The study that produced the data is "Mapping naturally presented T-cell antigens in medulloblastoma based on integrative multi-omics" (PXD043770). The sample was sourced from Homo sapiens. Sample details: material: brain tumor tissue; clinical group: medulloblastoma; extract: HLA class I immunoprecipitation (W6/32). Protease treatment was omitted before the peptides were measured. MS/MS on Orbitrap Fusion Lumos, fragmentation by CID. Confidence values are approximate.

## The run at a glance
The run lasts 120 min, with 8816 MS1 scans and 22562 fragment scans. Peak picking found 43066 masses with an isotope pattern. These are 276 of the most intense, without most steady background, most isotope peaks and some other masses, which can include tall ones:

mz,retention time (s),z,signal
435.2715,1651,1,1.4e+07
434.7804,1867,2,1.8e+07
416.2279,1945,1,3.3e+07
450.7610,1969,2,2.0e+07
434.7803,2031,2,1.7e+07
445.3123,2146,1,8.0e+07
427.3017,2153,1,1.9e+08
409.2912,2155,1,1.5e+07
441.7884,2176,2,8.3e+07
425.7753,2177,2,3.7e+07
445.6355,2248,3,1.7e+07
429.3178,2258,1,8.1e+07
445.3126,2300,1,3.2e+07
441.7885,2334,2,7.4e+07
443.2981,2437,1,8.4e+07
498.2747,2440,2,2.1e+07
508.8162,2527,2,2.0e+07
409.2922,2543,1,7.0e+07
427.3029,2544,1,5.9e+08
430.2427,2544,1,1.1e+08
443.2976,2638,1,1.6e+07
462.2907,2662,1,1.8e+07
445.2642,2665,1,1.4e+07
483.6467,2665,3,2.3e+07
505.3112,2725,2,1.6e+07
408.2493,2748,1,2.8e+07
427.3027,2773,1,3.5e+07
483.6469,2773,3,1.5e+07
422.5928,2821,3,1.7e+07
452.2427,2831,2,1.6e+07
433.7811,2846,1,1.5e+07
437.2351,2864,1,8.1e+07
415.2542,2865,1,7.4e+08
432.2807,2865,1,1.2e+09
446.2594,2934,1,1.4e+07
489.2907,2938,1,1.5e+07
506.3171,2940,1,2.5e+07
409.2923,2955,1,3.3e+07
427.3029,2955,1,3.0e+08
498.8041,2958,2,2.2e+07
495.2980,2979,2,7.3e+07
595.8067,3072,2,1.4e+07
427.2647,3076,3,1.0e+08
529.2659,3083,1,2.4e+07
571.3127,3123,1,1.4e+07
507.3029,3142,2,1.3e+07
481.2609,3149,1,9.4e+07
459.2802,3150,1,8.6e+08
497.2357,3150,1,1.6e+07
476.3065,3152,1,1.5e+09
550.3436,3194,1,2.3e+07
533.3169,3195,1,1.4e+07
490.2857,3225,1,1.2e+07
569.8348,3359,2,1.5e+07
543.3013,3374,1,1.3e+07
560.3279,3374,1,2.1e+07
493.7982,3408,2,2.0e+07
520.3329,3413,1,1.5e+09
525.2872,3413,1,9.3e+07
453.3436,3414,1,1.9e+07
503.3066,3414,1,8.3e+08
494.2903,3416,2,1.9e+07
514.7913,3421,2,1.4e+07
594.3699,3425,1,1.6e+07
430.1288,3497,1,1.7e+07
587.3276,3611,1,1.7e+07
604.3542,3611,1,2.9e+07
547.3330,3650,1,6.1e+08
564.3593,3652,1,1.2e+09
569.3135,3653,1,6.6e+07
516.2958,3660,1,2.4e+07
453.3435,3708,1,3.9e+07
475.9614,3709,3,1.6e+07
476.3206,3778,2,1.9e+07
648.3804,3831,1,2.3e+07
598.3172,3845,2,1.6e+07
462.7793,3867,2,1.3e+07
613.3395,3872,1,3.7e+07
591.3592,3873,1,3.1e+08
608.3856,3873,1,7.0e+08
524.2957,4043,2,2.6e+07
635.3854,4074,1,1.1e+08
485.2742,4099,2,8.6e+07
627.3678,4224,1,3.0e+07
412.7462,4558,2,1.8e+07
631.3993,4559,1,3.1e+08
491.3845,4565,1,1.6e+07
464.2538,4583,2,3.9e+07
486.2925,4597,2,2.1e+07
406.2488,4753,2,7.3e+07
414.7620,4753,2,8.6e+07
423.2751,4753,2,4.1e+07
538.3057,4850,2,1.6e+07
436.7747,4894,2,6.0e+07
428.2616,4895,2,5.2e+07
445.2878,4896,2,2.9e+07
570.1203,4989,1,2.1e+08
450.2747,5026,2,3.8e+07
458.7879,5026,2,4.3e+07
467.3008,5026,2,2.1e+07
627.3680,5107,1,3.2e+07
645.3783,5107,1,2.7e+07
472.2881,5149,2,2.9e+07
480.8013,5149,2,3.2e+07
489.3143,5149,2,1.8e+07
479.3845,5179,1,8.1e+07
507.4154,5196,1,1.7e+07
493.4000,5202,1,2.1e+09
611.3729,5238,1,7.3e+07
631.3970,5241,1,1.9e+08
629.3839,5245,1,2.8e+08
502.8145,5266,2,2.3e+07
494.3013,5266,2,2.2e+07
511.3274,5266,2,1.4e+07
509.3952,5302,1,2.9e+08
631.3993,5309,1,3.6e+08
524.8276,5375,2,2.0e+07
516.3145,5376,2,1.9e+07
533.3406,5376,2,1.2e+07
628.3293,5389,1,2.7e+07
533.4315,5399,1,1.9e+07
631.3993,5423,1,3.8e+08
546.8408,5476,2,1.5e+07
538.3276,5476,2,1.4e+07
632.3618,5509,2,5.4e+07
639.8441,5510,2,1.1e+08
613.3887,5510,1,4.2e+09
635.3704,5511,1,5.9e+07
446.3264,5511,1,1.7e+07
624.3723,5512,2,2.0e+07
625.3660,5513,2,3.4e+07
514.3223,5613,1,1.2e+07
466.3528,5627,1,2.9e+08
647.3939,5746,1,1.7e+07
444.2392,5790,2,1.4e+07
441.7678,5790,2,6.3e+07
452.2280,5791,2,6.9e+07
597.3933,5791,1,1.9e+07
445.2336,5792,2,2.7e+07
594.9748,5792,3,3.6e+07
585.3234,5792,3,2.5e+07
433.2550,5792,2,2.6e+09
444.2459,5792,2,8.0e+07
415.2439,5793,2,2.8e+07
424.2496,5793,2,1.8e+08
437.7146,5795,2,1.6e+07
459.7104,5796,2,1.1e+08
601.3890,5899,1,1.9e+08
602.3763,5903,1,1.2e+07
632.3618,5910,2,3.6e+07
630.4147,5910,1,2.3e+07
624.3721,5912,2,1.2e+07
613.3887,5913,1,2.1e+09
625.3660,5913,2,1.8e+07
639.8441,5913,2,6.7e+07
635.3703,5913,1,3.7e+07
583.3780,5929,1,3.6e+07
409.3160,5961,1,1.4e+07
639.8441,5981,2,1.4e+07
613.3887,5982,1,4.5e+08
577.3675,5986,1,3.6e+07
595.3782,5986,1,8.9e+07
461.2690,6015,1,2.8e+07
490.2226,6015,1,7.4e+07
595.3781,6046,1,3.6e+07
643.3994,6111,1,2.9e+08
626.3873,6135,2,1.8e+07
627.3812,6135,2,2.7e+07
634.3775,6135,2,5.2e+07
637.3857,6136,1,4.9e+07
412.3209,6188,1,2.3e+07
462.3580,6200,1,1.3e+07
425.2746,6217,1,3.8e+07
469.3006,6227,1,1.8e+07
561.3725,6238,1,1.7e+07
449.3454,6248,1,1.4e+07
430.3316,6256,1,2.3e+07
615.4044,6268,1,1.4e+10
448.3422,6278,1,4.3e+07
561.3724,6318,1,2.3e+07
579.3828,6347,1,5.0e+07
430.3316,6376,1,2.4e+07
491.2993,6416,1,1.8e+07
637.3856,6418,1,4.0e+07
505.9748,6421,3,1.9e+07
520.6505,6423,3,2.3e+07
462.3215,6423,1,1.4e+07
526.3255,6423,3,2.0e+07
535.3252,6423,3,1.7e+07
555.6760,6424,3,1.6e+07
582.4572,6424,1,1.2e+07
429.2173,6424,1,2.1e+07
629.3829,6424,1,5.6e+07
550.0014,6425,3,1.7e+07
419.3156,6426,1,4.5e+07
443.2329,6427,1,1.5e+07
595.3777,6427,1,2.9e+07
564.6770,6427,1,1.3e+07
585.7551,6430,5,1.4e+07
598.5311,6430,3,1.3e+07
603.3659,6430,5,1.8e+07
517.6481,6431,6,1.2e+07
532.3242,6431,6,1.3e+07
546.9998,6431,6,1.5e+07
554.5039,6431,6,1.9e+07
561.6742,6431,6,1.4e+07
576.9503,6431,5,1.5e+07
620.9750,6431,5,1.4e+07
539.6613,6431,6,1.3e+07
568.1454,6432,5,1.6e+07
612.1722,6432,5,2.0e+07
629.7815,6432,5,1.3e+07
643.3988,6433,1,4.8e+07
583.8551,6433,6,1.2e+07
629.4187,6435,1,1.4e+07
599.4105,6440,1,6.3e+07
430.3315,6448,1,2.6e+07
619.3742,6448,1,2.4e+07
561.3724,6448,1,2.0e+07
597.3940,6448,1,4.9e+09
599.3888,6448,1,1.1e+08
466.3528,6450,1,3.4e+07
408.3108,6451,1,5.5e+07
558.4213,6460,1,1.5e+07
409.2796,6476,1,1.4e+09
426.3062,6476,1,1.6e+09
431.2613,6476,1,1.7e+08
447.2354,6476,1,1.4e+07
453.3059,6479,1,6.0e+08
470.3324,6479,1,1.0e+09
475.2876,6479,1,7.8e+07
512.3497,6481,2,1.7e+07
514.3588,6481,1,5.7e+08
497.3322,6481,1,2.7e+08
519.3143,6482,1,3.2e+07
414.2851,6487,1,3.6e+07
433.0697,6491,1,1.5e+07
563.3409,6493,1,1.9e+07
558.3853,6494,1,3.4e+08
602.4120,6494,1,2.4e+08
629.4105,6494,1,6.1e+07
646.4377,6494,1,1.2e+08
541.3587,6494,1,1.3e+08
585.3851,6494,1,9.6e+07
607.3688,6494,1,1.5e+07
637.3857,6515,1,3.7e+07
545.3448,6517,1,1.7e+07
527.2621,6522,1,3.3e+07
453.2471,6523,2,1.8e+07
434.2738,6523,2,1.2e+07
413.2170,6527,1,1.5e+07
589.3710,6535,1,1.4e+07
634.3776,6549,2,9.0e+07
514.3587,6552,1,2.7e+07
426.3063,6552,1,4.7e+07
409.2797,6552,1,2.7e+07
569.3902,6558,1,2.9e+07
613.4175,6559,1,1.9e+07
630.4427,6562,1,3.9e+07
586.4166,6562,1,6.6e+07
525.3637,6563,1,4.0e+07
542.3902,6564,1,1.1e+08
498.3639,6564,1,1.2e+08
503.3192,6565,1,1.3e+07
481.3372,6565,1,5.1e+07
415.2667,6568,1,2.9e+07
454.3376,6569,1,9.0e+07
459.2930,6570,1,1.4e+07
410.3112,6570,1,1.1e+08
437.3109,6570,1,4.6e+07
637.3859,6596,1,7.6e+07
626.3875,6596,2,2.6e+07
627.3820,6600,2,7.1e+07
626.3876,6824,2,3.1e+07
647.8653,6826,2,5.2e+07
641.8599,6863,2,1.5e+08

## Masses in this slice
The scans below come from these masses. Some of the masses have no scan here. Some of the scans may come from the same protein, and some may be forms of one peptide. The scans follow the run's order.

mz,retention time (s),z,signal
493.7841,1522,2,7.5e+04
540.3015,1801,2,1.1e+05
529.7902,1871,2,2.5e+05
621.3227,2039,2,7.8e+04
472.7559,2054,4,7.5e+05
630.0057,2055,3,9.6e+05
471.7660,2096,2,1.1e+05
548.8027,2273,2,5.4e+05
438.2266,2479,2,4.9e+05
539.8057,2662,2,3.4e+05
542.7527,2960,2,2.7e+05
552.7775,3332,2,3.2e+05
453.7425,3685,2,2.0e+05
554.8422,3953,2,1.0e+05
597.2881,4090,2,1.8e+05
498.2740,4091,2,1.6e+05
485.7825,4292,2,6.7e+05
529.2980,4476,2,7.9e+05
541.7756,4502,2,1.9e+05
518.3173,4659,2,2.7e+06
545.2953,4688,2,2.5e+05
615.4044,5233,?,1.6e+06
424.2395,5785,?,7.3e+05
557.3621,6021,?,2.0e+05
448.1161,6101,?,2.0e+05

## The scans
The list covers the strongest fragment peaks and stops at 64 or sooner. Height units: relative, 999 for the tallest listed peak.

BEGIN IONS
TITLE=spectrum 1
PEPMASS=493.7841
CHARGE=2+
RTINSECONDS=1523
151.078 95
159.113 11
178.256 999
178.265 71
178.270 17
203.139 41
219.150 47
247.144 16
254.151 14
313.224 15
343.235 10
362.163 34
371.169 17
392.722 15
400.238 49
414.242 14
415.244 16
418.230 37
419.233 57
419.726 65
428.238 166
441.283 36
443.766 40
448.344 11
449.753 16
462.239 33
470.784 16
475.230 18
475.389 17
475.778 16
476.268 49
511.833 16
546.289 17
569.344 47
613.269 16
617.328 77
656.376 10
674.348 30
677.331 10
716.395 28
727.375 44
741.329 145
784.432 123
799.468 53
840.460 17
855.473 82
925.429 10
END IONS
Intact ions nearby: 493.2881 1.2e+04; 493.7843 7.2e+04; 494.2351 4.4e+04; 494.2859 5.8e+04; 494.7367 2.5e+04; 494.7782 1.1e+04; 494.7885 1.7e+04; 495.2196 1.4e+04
Peak identities:
m/z 203.14: y2 +AL
m/z 418.23: y4 +SQ
m/z 546.29: y5 +Q
m/z 674.35: y6 +Q
m/z 313.22: b3 +KLA
m/z 441.28: b4 +Q
m/z 569.34: b5 +Q
m/z 656.38: b6 +S
m/z 784.43: b7 +Q
m/z 392.72: b7^2+
m/z 855.47: b8 +A
m/z 428.24: b8^2+
m/z 727.38: y7-H2O
m/z 840.46: y8-H2O
m/z 419.23: b8-H2O^2+
m/z 419.73: b8-NH3^2+
Sequences that fit:
1. KLAQQSQAL (near certain, 99%)
Protein: E3 ubiquitin-protein ligase TRIM21 (TRIM21, P19474)

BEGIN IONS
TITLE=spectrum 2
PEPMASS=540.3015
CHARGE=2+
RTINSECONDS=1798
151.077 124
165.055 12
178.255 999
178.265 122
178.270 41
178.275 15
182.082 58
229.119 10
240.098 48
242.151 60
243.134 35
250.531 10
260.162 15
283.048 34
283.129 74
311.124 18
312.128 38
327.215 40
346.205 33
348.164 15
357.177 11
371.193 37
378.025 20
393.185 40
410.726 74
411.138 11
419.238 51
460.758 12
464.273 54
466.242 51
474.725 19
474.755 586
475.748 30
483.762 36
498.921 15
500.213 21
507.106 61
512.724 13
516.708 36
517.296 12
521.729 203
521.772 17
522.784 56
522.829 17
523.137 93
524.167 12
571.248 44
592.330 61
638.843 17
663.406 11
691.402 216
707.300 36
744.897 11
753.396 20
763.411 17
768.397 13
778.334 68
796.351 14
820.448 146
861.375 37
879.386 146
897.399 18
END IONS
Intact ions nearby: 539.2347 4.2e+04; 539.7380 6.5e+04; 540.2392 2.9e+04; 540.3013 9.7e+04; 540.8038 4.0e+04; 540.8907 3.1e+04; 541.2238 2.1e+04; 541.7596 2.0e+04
Peak identities:
m/z 260.16: y2 +QL
m/z 753.40: y6
m/z 327.22: b3 +GLR
m/z 464.27: b4 +H
m/z 592.33: b5 +Q
m/z 691.40: b6 +V
m/z 346.21: b6^2+
m/z 820.45: b7 +E
m/z 410.73: b7^2+
m/z 474.76: b8^2+ +Q
m/z 242.15: y2-H2O
m/z 243.13: y2-NH3
m/z 371.19: y3-H2O
m/z 466.24: b8-NH3^2+
m/z 663.41: a6
m/z 357.18: internal-QVE
Sequences that fit:
1. GLRHQVEQL (near certain, 99%)
Protein: Nuclear mitotic apparatus protein 1 (NUMA1, Q14980)

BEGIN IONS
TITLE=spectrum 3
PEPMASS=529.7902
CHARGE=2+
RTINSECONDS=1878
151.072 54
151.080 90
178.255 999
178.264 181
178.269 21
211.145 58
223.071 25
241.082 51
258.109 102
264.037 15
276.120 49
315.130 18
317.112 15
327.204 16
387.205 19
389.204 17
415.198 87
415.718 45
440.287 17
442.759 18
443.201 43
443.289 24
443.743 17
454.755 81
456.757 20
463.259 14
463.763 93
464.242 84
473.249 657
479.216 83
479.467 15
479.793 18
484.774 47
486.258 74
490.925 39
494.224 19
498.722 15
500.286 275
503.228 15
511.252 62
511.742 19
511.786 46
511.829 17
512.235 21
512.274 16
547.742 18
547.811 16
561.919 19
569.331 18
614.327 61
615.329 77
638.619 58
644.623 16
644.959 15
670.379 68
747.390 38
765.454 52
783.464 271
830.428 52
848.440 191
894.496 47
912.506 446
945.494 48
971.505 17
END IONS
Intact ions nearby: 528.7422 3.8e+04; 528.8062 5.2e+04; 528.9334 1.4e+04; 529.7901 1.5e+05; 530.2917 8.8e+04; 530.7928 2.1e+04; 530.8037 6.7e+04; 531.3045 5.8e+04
Peak identities:
m/z 276.12: y2 +EQ
m/z 389.20: y3 +I
m/z 747.39: y6 +KET
m/z 848.44: y7 +T
m/z 945.49: y8 +P
m/z 473.25: y8^2+
m/z 211.15: b2 +LP
m/z 440.29: b4 +TK
m/z 569.33: b5 +E
m/z 670.38: b6 +T
m/z 783.46: b7 +I
m/z 912.51: b8 +E
m/z 456.76: b8^2+
m/z 258.11: y2-H2O
m/z 830.43: y7-H2O
m/z 415.72: y7-H2O^2+
m/z 464.24: y8-H2O^2+
m/z 765.45: b7-H2O
m/z 894.50: b8-H2O
m/z 327.20: internal-PTK
Sequences that fit:
1. LPTKETIEQ (near certain, 99%)
Protein: Thymosin beta-10 (TMSB10, P63313)

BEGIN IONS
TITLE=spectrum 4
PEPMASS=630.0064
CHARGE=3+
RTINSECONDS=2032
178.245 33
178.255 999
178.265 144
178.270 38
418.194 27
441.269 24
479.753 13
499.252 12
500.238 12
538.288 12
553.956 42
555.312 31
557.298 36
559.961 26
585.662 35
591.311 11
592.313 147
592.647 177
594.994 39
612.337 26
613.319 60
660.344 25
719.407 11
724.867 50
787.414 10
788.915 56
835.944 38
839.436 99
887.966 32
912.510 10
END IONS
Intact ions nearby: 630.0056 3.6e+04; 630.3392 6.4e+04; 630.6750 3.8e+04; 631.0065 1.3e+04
Peak identities:
m/z 591.31: y5
m/z 719.41: y6 +K
m/z 660.34: y11^2+
m/z 724.87: y12^2+ +E
m/z 788.92: y13^2+ +K
m/z 839.44: y14^2+ +T
m/z 559.96: y14^3+
m/z 887.97: y15^2+ +P
m/z 592.31: y15^3+
m/z 912.51: b8
m/z 479.75: y8-H2O^2+
m/z 592.65: y15^3+ isotope
Sequences that fit:
1. LPTKETIEQEKRSEIS (very likely, 90%)
Protein: Thymosin beta-10 (TMSB10, P63313)

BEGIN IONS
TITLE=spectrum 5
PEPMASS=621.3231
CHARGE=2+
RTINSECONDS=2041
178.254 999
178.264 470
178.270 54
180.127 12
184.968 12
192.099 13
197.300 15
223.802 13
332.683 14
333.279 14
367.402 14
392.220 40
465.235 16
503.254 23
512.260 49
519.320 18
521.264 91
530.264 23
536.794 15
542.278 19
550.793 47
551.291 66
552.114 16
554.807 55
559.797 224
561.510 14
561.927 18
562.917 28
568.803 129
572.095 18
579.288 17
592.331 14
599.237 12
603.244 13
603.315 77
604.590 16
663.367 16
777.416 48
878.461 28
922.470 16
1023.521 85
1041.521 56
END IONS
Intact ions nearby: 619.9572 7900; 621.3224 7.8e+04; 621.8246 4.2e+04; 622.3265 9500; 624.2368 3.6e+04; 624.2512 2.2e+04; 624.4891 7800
Peak identities:
m/z 592.33: y6
m/z 663.37: y7 +A
m/z 777.42: y8 +N
m/z 878.46: y9 +T
m/z 1041.52: y10 +Y
m/z 521.26: y10^2+
m/z 465.24: b4
m/z 579.29: b5 +N
m/z 922.47: b9
m/z 1023.52: b10 +T
m/z 512.26: b10^2+
m/z 568.80: b11^2+ +I
m/z 503.25: b10-H2O^2+
m/z 559.80: b11-H2O^2+
Sequences that fit:
1. SLYTNAKGSTIS (near certain, 99%)
Protein: Protein max (MAX, P61244)

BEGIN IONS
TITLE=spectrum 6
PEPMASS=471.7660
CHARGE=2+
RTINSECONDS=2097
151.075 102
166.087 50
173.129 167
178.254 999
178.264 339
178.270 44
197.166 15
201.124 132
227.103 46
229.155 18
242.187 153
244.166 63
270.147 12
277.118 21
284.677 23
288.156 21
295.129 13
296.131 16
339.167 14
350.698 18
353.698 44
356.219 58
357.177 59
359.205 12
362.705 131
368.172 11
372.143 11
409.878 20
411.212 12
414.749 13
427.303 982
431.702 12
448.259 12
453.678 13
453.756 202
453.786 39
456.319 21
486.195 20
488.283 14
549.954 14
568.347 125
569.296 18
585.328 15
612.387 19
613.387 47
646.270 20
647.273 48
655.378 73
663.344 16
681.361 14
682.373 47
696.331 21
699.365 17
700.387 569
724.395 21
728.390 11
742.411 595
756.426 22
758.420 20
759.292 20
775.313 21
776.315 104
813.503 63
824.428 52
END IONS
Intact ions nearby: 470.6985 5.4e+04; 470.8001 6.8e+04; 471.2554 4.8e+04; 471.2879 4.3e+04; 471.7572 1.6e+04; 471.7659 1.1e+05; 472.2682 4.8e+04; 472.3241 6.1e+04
Peak identities:
m/z 244.17: y2 +PK
m/z 568.35: y5 +PLN
m/z 284.68: y5^2+
m/z 655.38: y6 +S
m/z 742.41: y7 +S
m/z 201.12: b2 +SL
m/z 288.16: b3 +S
m/z 585.33: b6 +SPL
m/z 699.37: b7 +N
m/z 724.40: y7-H2O
m/z 362.71: y7-H2O^2+
m/z 270.15: b3-H2O
m/z 357.18: b4-H2O
m/z 681.36: b7-H2O
m/z 173.13: a2
Sequences that fit:
1. SLSSPLNPK (near certain, 99%)
Protein: Tyrosine-protein kinase BAZ1B (BAZ1B, Q9UIG0)

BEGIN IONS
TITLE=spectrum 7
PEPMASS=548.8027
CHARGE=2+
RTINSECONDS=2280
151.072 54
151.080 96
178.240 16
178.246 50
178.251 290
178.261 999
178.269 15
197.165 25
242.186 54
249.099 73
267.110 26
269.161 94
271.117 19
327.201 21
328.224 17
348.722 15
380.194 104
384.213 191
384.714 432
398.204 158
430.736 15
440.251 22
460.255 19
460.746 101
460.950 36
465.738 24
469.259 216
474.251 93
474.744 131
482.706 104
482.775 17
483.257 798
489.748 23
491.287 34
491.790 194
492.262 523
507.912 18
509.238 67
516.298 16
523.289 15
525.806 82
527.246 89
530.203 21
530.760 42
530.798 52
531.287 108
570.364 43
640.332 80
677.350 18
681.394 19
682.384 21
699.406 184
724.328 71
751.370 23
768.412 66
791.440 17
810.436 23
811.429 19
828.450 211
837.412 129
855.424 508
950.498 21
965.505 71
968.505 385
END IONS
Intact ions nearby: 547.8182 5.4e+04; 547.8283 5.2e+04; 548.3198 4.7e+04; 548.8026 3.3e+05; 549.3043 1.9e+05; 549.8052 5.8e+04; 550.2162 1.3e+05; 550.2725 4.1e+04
Peak identities:
m/z 269.16: y2 +HL
m/z 398.20: y3 +E
m/z 527.25: y4 +E
m/z 640.33: y5 +L
m/z 855.42: y7 +SQ
m/z 968.51: y8 +L
m/z 242.19: b2 +KL
m/z 570.36: b5 +SQL
m/z 699.41: b6 +E
m/z 828.45: b7 +E
m/z 965.51: b8 +H
m/z 483.26: b8^2+
m/z 380.19: y3-H2O
m/z 509.24: y4-H2O
m/z 751.37: y6-NH3
m/z 837.41: y7-H2O
m/z 950.50: y8-H2O
m/z 440.25: b4-NH3
m/z 681.39: b6-H2O
m/z 682.38: b6-NH3
m/z 810.44: b7-H2O
m/z 474.25: b8-H2O^2+
m/z 474.74: b8-NH3^2+
m/z 249.10: internal-EH-H2O
m/z 267.11: internal-EH
Sequences that fit:
1. KLSQLEEHL (near certain, 99%)
Protein: Nuclear mitotic apparatus protein 1 (NUMA1, Q14980)

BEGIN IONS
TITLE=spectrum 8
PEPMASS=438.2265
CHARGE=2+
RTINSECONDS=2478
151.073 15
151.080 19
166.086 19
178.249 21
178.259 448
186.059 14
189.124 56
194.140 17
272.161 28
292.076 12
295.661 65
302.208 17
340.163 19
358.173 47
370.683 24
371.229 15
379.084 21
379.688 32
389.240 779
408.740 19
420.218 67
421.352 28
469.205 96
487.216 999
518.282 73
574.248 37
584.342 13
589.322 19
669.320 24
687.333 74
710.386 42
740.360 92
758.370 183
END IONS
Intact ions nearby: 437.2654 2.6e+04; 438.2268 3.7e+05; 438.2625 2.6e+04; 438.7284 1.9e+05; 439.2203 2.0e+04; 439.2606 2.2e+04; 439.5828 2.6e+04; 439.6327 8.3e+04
Peak identities:
m/z 189.12: y2 +AV
m/z 302.21: y3 +L
m/z 389.24: y4 +S
m/z 518.28: y5 +E
m/z 589.32: y6 +A
m/z 358.17: b4
m/z 487.22: b5 +E
m/z 574.25: b6 +S
m/z 687.33: b7 +L
m/z 758.37: b8 +A
m/z 371.23: y4-H2O
m/z 340.16: b4-H2O
m/z 469.21: b5-H2O
m/z 669.32: b7-H2O
m/z 740.36: b8-H2O
m/z 272.16: internal-SLA
Sequences that fit:
1. GQTAESLAV (near certain, 99%)
Protein: NADPH oxidase 2 (CYBB, P04839)

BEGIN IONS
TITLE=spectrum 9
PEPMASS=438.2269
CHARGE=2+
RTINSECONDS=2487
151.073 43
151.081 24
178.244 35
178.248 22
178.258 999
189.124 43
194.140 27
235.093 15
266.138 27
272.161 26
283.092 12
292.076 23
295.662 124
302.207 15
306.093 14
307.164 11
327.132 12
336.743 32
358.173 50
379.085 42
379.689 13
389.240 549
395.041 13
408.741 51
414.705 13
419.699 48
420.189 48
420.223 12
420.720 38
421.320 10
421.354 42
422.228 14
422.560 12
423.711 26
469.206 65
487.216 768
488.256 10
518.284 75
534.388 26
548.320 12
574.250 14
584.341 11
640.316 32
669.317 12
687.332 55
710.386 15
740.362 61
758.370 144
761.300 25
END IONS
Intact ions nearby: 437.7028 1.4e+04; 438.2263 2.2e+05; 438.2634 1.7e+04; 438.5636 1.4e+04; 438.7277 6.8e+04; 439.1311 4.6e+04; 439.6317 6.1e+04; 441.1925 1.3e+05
Same precursor as scan 8 and at about the same time. Shared peaks include scan 8's b5, b6, b7, b8, y2, y3, y4 and y5.
Peak identities:
m/z 189.12: y2 +AV
m/z 302.21: y3 +L
m/z 389.24: y4 +S
m/z 518.28: y5 +E
m/z 358.17: b4
m/z 487.22: b5 +E
m/z 574.25: b6 +S
m/z 687.33: b7 +L
m/z 758.37: b8 +A
m/z 469.21: b5-H2O
m/z 669.32: b7-H2O
m/z 740.36: b8-H2O
m/z 272.16: internal-SLA
Sequences that fit:
1. GQTAESLAV (near certain, 99%)
Protein: NADPH oxidase 2 (CYBB, P04839)

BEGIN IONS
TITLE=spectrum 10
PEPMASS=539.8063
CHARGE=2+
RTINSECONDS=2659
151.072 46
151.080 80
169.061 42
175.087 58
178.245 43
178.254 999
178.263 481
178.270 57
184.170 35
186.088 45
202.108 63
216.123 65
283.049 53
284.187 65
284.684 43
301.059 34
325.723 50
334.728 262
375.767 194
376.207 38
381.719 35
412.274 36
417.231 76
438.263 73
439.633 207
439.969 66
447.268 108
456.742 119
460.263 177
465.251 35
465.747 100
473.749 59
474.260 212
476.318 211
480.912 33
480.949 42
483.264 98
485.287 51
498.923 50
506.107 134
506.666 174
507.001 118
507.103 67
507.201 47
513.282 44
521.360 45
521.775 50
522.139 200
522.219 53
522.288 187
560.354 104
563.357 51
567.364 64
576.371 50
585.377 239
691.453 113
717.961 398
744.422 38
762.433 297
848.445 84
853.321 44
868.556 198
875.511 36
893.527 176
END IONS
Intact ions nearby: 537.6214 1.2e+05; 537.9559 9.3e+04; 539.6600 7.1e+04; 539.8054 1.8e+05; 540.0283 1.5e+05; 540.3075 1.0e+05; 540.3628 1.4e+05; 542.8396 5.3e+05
Peak identities: no ion series assigned
Sequences that fit: not identified

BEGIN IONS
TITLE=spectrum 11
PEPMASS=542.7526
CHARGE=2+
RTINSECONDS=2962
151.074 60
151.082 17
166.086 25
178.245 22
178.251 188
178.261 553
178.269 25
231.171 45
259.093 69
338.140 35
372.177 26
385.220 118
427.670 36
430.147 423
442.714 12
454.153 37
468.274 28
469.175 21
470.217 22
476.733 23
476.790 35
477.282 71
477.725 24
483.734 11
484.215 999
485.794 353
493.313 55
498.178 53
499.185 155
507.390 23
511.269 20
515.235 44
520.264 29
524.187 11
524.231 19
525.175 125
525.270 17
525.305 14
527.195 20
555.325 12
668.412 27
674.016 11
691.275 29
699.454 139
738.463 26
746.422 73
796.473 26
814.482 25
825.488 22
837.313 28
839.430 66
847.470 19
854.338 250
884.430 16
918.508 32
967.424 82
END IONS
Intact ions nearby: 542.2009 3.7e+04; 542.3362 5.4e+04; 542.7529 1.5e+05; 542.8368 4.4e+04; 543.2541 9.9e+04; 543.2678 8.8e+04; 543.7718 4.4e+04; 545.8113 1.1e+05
Peak identities: no ion series assigned
Sequences that fit: no peptide assigned

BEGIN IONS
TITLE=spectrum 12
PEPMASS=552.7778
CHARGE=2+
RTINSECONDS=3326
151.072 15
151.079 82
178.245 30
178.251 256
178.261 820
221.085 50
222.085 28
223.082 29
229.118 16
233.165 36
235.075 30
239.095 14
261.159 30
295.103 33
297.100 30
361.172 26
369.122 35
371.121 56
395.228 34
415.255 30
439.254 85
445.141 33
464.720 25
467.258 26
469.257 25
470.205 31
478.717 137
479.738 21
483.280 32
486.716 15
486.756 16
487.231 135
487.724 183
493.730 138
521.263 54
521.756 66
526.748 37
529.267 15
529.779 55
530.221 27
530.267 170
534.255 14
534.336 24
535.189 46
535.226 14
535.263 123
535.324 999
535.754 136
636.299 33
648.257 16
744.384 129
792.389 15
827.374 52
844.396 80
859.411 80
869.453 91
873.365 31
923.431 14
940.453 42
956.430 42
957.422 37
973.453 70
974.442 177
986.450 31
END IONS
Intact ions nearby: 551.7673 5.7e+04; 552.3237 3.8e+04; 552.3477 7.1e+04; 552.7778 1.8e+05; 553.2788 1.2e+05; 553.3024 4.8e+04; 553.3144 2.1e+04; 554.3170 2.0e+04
Peak identities:
m/z 361.17: y3 +DNL
m/z 636.30: y5 +FQ
m/z 844.40: y7 +AH
m/z 261.16: b2 +FI
m/z 469.26: b4 +AH
m/z 744.38: b6 +FQ
m/z 859.41: b7 +D
m/z 973.45: b8 +N
m/z 487.23: b8^2+
m/z 229.12: y2-NH3
m/z 827.37: y7-NH3
m/z 940.45: y8-NH3
m/z 956.43: b8-NH3
m/z 478.72: b8-NH3^2+
m/z 233.17: a2
Sequences that fit:
1. FIAHFQDNL (near certain, 99%)
Protein: Mediator of RNA polymerase II transcription subunit 27 (MED27, Q6P2C8)

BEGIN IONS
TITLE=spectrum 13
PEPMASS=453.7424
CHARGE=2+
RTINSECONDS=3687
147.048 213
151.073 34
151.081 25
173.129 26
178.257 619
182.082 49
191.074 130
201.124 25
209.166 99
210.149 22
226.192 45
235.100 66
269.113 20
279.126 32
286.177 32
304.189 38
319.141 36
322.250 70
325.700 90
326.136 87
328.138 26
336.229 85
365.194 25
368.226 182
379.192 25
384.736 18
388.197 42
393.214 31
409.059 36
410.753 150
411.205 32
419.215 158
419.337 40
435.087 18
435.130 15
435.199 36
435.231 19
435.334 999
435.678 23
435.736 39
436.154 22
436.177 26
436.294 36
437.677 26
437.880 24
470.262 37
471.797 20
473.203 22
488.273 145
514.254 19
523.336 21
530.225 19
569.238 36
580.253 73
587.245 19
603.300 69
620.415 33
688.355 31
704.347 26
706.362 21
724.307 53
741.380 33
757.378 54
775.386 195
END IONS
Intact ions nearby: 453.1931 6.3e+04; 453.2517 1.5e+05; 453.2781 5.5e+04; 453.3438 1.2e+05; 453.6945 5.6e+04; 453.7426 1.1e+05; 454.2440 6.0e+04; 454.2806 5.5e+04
Peak identities:
m/z 304.19: y3 +TAL
m/z 419.22: y4 +D
m/z 706.36: y7 +SSL
m/z 201.12: b2 +SL
m/z 488.27: b5 +SSL
m/z 603.30: b6 +D
m/z 704.35: b7 +T
m/z 775.39: b8 +A
m/z 286.18: y3-H2O
m/z 688.36: y7-H2O
m/z 470.26: b5-H2O
m/z 757.38: b8-H2O
m/z 173.13: a2
Sequences that fit:
1. SLSSLDTAL (near certain, 99%)
Protein: Bargin (BARGIN, Q6ZT62) (or a close relative)

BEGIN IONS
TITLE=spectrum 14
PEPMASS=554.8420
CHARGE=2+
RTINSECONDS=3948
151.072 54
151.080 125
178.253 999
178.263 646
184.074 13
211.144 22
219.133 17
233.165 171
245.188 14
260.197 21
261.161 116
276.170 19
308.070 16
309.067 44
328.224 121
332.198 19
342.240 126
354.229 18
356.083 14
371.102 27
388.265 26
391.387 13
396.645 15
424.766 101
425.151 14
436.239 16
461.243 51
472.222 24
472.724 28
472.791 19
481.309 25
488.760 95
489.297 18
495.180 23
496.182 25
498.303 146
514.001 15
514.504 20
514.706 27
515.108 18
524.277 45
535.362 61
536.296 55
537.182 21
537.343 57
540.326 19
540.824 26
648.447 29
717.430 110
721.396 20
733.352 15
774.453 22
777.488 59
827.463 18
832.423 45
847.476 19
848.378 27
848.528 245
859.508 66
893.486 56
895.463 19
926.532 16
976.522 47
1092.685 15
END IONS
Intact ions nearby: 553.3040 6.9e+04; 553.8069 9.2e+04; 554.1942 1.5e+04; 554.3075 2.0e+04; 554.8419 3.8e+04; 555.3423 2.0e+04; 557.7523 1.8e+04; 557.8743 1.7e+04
Peak identities:
m/z 260.20: y2 +KI
m/z 535.36: y4 +FK
m/z 648.45: y5 +I
m/z 777.49: y6 +E
m/z 848.53: y7 +A
m/z 424.77: y7^2+
m/z 481.31: y8^2+ +L
m/z 261.16: b2 +FL
m/z 332.20: b3 +A
m/z 461.24: b4 +E
m/z 721.40: b6 +IF
m/z 489.30: b8^2+ +KK
m/z 472.79: y8-NH3^2+
m/z 233.17: a2
Sequences that fit:
1. FLAEIFKKI (near certain, 99%)
Protein: Cytoskeleton-associated protein 5 (CKAP5, Q14008)

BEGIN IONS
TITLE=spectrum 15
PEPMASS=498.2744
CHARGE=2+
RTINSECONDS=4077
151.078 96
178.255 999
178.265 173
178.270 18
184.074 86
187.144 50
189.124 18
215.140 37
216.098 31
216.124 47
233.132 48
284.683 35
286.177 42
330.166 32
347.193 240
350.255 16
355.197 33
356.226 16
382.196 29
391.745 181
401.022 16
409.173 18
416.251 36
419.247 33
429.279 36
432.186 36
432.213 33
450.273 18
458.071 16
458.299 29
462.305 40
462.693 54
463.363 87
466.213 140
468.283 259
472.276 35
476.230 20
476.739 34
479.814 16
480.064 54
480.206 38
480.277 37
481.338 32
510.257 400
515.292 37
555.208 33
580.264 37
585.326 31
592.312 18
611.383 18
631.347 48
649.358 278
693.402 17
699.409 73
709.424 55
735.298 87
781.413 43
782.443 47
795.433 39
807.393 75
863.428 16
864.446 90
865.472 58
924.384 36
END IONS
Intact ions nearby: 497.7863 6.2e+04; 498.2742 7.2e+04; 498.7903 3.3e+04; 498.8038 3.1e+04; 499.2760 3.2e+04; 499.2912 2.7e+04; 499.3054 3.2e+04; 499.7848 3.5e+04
Peak identities:
m/z 347.19: y3 +SQL
m/z 510.26: y4 +Y
m/z 781.41: y7 +SAI
m/z 215.14: b2 +TL
m/z 649.36: b6
m/z 864.45: b8 +SQ
m/z 330.17: y3-NH3
m/z 355.20: b4-H2O
m/z 468.28: b5-H2O
m/z 631.35: b6-H2O
m/z 187.14: a2
Sequences that fit:
1. TLSAIYSQL (very likely, 90%)
2. ITSALYTLN (long shot, 5%)
Protein: G-protein-signaling modulator 1 (GPSM1, Q86YR5) (or a close relative)

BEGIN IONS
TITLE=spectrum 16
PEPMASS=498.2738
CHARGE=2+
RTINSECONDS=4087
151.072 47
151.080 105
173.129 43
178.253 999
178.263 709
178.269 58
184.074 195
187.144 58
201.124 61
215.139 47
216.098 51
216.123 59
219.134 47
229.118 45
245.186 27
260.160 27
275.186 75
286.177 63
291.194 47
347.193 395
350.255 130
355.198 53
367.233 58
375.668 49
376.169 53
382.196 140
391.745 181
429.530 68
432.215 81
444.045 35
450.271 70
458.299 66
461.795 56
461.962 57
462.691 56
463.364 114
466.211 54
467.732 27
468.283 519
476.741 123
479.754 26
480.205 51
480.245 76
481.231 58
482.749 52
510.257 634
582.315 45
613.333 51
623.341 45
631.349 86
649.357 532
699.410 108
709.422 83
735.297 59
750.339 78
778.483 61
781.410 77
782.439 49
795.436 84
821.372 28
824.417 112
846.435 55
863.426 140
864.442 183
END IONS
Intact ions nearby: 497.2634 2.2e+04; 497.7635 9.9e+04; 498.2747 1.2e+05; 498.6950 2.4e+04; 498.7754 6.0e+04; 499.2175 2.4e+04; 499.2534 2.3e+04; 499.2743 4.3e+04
Same precursor as scan 15 and at about the same time. The peaks in common include scan 15's b2, b6, b8, y3, y4 and y7.
Peak identities:
m/z 260.16: y2 +QL
m/z 347.19: y3 +S
m/z 510.26: y4 +Y
m/z 623.34: y5 +I
m/z 781.41: y7 +SA
m/z 215.14: b2 +TL
m/z 649.36: b6
m/z 864.44: b8 +SQ
m/z 355.20: b4-H2O
m/z 468.28: b5-H2O
m/z 631.35: b6-H2O
m/z 846.44: b8-H2O
m/z 187.14: a2
Sequences that fit:
1. TLSAIYSQL (near certain, 98%)
Protein: G-protein-signaling modulator 1 (GPSM1, Q86YR5) (or a close relative)

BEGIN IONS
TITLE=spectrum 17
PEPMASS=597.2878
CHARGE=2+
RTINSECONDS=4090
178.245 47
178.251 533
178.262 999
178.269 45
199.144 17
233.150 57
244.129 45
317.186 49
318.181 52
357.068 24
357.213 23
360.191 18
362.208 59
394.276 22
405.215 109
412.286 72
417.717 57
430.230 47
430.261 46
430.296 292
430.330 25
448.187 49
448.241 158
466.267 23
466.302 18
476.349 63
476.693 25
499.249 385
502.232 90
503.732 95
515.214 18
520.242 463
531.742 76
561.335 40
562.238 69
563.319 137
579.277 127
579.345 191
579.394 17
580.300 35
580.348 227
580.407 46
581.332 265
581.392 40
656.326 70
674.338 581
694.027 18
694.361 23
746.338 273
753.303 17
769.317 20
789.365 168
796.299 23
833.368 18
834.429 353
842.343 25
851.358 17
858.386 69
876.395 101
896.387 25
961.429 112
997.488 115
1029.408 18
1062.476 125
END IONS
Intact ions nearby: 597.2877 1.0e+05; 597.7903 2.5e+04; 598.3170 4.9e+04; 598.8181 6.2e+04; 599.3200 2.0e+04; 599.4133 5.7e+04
Peak identities:
m/z 233.15: y2 +TL
m/z 448.24: y4 +SQ
m/z 674.34: y6 +PE
m/z 789.37: y7 +D
m/z 876.40: y8 +S
m/z 318.18: b3 +GLF
m/z 405.22: b4 +S
m/z 520.24: b5 +D
m/z 746.34: b7 +PE
m/z 833.37: b8 +S
m/z 961.43: b9 +Q
m/z 1062.48: b10 +T
m/z 430.23: y4-H2O
m/z 656.33: y6-H2O
m/z 858.39: y8-H2O
m/z 502.23: b5-H2O
Sequences that fit:
1. GLFSDPESQTL (near certain, 99%)
Protein: Ubiquitin carboxyl-terminal hydrolase 4 (USP4, Q13107)

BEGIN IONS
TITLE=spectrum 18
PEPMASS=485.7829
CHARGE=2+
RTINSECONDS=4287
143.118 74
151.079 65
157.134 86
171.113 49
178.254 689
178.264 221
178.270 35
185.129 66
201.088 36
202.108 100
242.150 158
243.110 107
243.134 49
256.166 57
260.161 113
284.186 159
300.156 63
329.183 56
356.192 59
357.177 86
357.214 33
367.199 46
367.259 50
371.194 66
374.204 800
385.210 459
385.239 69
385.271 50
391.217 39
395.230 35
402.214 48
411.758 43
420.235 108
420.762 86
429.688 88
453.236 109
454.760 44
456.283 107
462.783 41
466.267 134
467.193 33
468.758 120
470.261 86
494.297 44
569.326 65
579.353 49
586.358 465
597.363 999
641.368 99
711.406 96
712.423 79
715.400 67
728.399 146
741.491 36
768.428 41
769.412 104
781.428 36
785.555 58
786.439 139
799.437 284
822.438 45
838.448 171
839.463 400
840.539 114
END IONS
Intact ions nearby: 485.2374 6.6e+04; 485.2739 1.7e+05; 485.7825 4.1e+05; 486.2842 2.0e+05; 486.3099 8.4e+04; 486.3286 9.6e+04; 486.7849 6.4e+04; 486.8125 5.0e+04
Peak identities:
m/z 260.16: y2 +QL
m/z 374.20: y3 +N
m/z 586.36: y5 +VL
m/z 715.40: y6 +E
m/z 786.44: y7 +A
m/z 185.13: b2 +AI
m/z 256.17: b3 +A
m/z 385.21: b4 +E
m/z 597.36: b6 +VL
m/z 711.41: b7 +N
m/z 839.46: b8 +Q
m/z 243.13: y2-NH3
m/z 356.19: y3-H2O
m/z 357.18: y3-NH3
m/z 470.26: y4-NH3
m/z 569.33: y5-NH3
m/z 768.43: y7-H2O
m/z 769.41: y7-NH3
m/z 367.20: b4-H2O
m/z 466.27: b5-H2O
m/z 579.35: b6-H2O
m/z 822.44: b8-NH3
m/z 157.13: a2
m/z 357.21: a4
m/z 201.09: internal-AE
m/z 243.11: internal-NQ
m/z 300.16: internal-AEV
Sequences that fit:
1. AIAEVLNQL (near certain, 99%)
Protein: Desmoplakin (DSP, P15924)
Likely interfering peptide: GLASFKSFL, charge 2, m/z 485.27; its peaks: b2 171.11, b3 242.15, b4 329.18, y4 494.30, y5 641.37, y6 728.40, y7 799.44, b8 838.45

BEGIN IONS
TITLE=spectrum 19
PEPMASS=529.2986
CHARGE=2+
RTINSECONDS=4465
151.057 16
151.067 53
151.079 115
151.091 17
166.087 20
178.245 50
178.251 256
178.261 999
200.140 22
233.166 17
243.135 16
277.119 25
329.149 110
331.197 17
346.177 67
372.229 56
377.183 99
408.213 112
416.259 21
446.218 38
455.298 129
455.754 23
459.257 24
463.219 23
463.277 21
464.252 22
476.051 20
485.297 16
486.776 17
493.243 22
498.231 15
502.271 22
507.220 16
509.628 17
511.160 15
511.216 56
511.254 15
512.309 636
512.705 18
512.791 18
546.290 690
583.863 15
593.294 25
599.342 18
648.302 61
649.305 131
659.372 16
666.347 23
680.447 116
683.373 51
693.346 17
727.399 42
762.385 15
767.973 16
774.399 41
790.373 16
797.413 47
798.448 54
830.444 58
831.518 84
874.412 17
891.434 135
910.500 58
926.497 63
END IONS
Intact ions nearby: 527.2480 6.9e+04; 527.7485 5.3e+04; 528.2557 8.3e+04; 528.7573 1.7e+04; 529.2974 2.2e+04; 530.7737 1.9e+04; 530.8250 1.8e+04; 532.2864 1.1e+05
Peak identities:
m/z 331.20: y3 +AQL
m/z 459.26: y4 +Q
m/z 546.29: y5 +S
m/z 659.37: y6 +I
m/z 774.40: y7 +D
m/z 512.31: b5
m/z 599.34: b6 +S
m/z 727.40: b7 +Q
m/z 926.50: b9 +AQ
m/z 243.14: y2-NH3
Sequences that fit:
1. GLIDISQAQL (near certain, 99%)
Protein: Complement C1q subcomponent subunit B (C1QB, P02746)

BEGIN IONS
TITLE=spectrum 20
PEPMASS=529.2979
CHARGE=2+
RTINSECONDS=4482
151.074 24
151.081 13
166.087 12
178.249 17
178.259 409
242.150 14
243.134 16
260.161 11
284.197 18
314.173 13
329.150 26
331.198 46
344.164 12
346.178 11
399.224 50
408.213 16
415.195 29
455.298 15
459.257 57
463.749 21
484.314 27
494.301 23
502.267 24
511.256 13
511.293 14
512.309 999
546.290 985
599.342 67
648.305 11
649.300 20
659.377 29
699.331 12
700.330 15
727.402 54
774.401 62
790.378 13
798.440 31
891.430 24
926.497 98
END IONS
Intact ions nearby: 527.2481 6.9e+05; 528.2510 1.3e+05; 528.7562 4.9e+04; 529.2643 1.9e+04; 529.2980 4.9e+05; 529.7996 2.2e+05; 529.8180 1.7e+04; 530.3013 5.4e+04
Same precursor as scan 19 and at about the same time. Shared peaks include scan 19's b6, b7, b9, y3, y4, y5, y6 and y7.
Peak identities:
m/z 260.16: y2 +QL
m/z 331.20: y3 +A
m/z 459.26: y4 +Q
m/z 546.29: y5 +S
m/z 659.38: y6 +I
m/z 774.40: y7 +D
m/z 284.20: b3 +GLI
m/z 399.22: b4 +D
m/z 512.31: b5 +I
m/z 599.34: b6 +S
m/z 727.40: b7 +Q
m/z 798.44: b8 +A
m/z 926.50: b9 +Q
m/z 242.15: y2-H2O
m/z 243.13: y2-NH3
m/z 314.17: y3-NH3
m/z 494.30: b5-H2O
m/z 484.31: a5
m/z 415.20: internal-SQAQ
Sequences that fit:
1. GLIDISQAQL (near certain, 99%)
Protein: Complement C1q subcomponent subunit B (C1QB, P02746)

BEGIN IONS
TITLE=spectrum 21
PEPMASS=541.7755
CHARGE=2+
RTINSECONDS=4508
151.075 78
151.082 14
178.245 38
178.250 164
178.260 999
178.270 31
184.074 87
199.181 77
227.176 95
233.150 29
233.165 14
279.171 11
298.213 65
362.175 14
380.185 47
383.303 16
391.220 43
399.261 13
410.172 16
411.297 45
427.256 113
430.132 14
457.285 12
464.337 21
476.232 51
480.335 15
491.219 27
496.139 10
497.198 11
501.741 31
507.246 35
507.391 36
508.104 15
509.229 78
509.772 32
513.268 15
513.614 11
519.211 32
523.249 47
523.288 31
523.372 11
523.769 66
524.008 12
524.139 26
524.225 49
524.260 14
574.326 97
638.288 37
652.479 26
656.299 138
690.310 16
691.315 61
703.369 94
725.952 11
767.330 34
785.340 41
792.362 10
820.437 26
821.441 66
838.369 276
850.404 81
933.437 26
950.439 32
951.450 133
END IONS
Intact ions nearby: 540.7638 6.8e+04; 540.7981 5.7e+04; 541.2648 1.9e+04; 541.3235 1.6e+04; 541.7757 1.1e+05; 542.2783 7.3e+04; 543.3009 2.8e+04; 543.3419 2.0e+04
Peak identities:
m/z 233.15: y2 +TL
m/z 380.19: y3 +M(+15.99)
m/z 509.23: y4 +E
m/z 656.30: y5 +F
m/z 785.34: y6 +E
m/z 227.18: b2 +IL
m/z 298.21: b3 +A
m/z 427.26: b4 +E
m/z 574.33: b5 +F
m/z 703.37: b6 +E
m/z 850.40: b7 +M(+15.99)
m/z 951.45: b8 +T
m/z 362.18: y3-H2O
m/z 491.22: y4-H2O
m/z 638.29: y5-H2O
m/z 767.33: y6-H2O
m/z 838.37: y7-H2O
m/z 933.44: b8-H2O
m/z 199.18: a2
m/z 399.26: a4
Sequences that fit:
1. ILAEFEM(+15.99)TL (near certain, 99%)
Protein: Bargin (BARGIN, Q6ZT62) (or a close relative)

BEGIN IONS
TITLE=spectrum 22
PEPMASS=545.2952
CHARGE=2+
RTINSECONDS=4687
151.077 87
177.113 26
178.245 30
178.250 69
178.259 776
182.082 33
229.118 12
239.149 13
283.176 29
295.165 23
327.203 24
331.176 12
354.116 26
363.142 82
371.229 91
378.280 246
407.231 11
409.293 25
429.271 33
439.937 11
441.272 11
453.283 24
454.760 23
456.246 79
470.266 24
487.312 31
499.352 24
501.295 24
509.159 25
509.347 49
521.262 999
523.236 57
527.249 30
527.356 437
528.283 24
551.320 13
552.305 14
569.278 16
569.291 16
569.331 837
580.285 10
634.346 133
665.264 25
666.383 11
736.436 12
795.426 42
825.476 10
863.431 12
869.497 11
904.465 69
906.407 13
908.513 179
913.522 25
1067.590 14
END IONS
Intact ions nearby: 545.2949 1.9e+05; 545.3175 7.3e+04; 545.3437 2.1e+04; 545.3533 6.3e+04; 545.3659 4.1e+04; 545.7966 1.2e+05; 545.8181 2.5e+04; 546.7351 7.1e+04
Peak identities:
m/z 182.08: y1 +Y
m/z 295.17: y2 +L
m/z 521.26: y4 +PE
m/z 634.35: y5 +L
m/z 229.12: b2 +VE
m/z 456.25: b4 +VQ
m/z 569.33: b5 +L
m/z 666.38: b6 +P
m/z 795.43: b7 +E
m/z 908.51: b8 +L
m/z 551.32: b5-H2O
m/z 552.31: b5-NH3
Sequences that fit:
1. VEVQLPELY (near certain, 99%)
Protein: Voltage-gated potassium channel subunit beta-1 (KCNAB1, Q14722)

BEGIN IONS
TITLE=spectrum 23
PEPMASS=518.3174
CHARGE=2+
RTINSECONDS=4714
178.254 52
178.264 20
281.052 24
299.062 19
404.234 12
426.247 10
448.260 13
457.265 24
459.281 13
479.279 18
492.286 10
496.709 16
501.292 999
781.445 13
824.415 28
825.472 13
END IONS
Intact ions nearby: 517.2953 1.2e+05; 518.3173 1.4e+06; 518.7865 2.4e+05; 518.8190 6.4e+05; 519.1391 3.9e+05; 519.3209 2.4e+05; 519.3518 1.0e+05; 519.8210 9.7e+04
Peak identities: no ion series assigned
Sequences that fit: unassigned

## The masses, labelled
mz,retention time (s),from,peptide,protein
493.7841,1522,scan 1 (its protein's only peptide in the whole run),KLAQQSQAL,TRIM21 (rests on one peptide)
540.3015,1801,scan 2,GLRHQVEQL,NUMA1
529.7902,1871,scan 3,LPTKETIEQ,TMSB10
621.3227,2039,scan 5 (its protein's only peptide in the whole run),SLYTNAKGSTIS,MAX (rests on one peptide)
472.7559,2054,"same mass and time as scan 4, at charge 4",LPTKETIEQEKRSEIS,TMSB10
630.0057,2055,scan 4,LPTKETIEQEKRSEIS,TMSB10
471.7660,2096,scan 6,SLSSPLNPK,BAZ1B
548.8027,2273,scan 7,KLSQLEEHL,NUMA1
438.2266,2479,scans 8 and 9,GQTAESLAV,CYBB
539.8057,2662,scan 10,no label,-
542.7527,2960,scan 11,no label,-
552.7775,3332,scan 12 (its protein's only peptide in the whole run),FIAHFQDNL,MED27 (rests on one peptide)
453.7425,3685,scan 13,SLSSLDTAL,BARGIN (or a close relative)
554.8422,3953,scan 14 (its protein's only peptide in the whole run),FLAEIFKKI,CKAP5 (rests on one peptide)
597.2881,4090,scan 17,GLFSDPESQTL,USP4
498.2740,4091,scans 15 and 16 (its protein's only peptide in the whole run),TLSAIYSQL,GPSM1 (or a close relative) (rests on one peptide)
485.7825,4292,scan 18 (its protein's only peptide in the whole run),AIAEVLNQL,DSP (rests on one peptide)
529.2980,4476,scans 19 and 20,GLIDISQAQL,C1QB
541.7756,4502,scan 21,ILAEFEM(+15.99)TL,BARGIN (or a close relative)
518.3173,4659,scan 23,no label,-
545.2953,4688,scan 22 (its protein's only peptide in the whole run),VEVQLPELY,KCNAB1 (rests on one peptide)
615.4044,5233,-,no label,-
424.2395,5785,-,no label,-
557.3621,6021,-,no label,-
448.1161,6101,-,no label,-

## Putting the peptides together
- Scans 2 and 7: 2 peptides of Nuclear mitotic apparatus protein 1 (NUMA1, Q14980). These scans cover residues 386-394 and 548-556 of its 2115 residues.
- Scans 3 and 4: 2 peptides of Thymosin beta-10 (TMSB10, P63313). These scans cover residues 29-44 of its 44 residues.
- Scans 13 and 21: 2 peptides of Bargin (BARGIN, Q6ZT62). These scans cover residues 119-127 and 249-257 of its 677 residues. Each could also come from a close relative.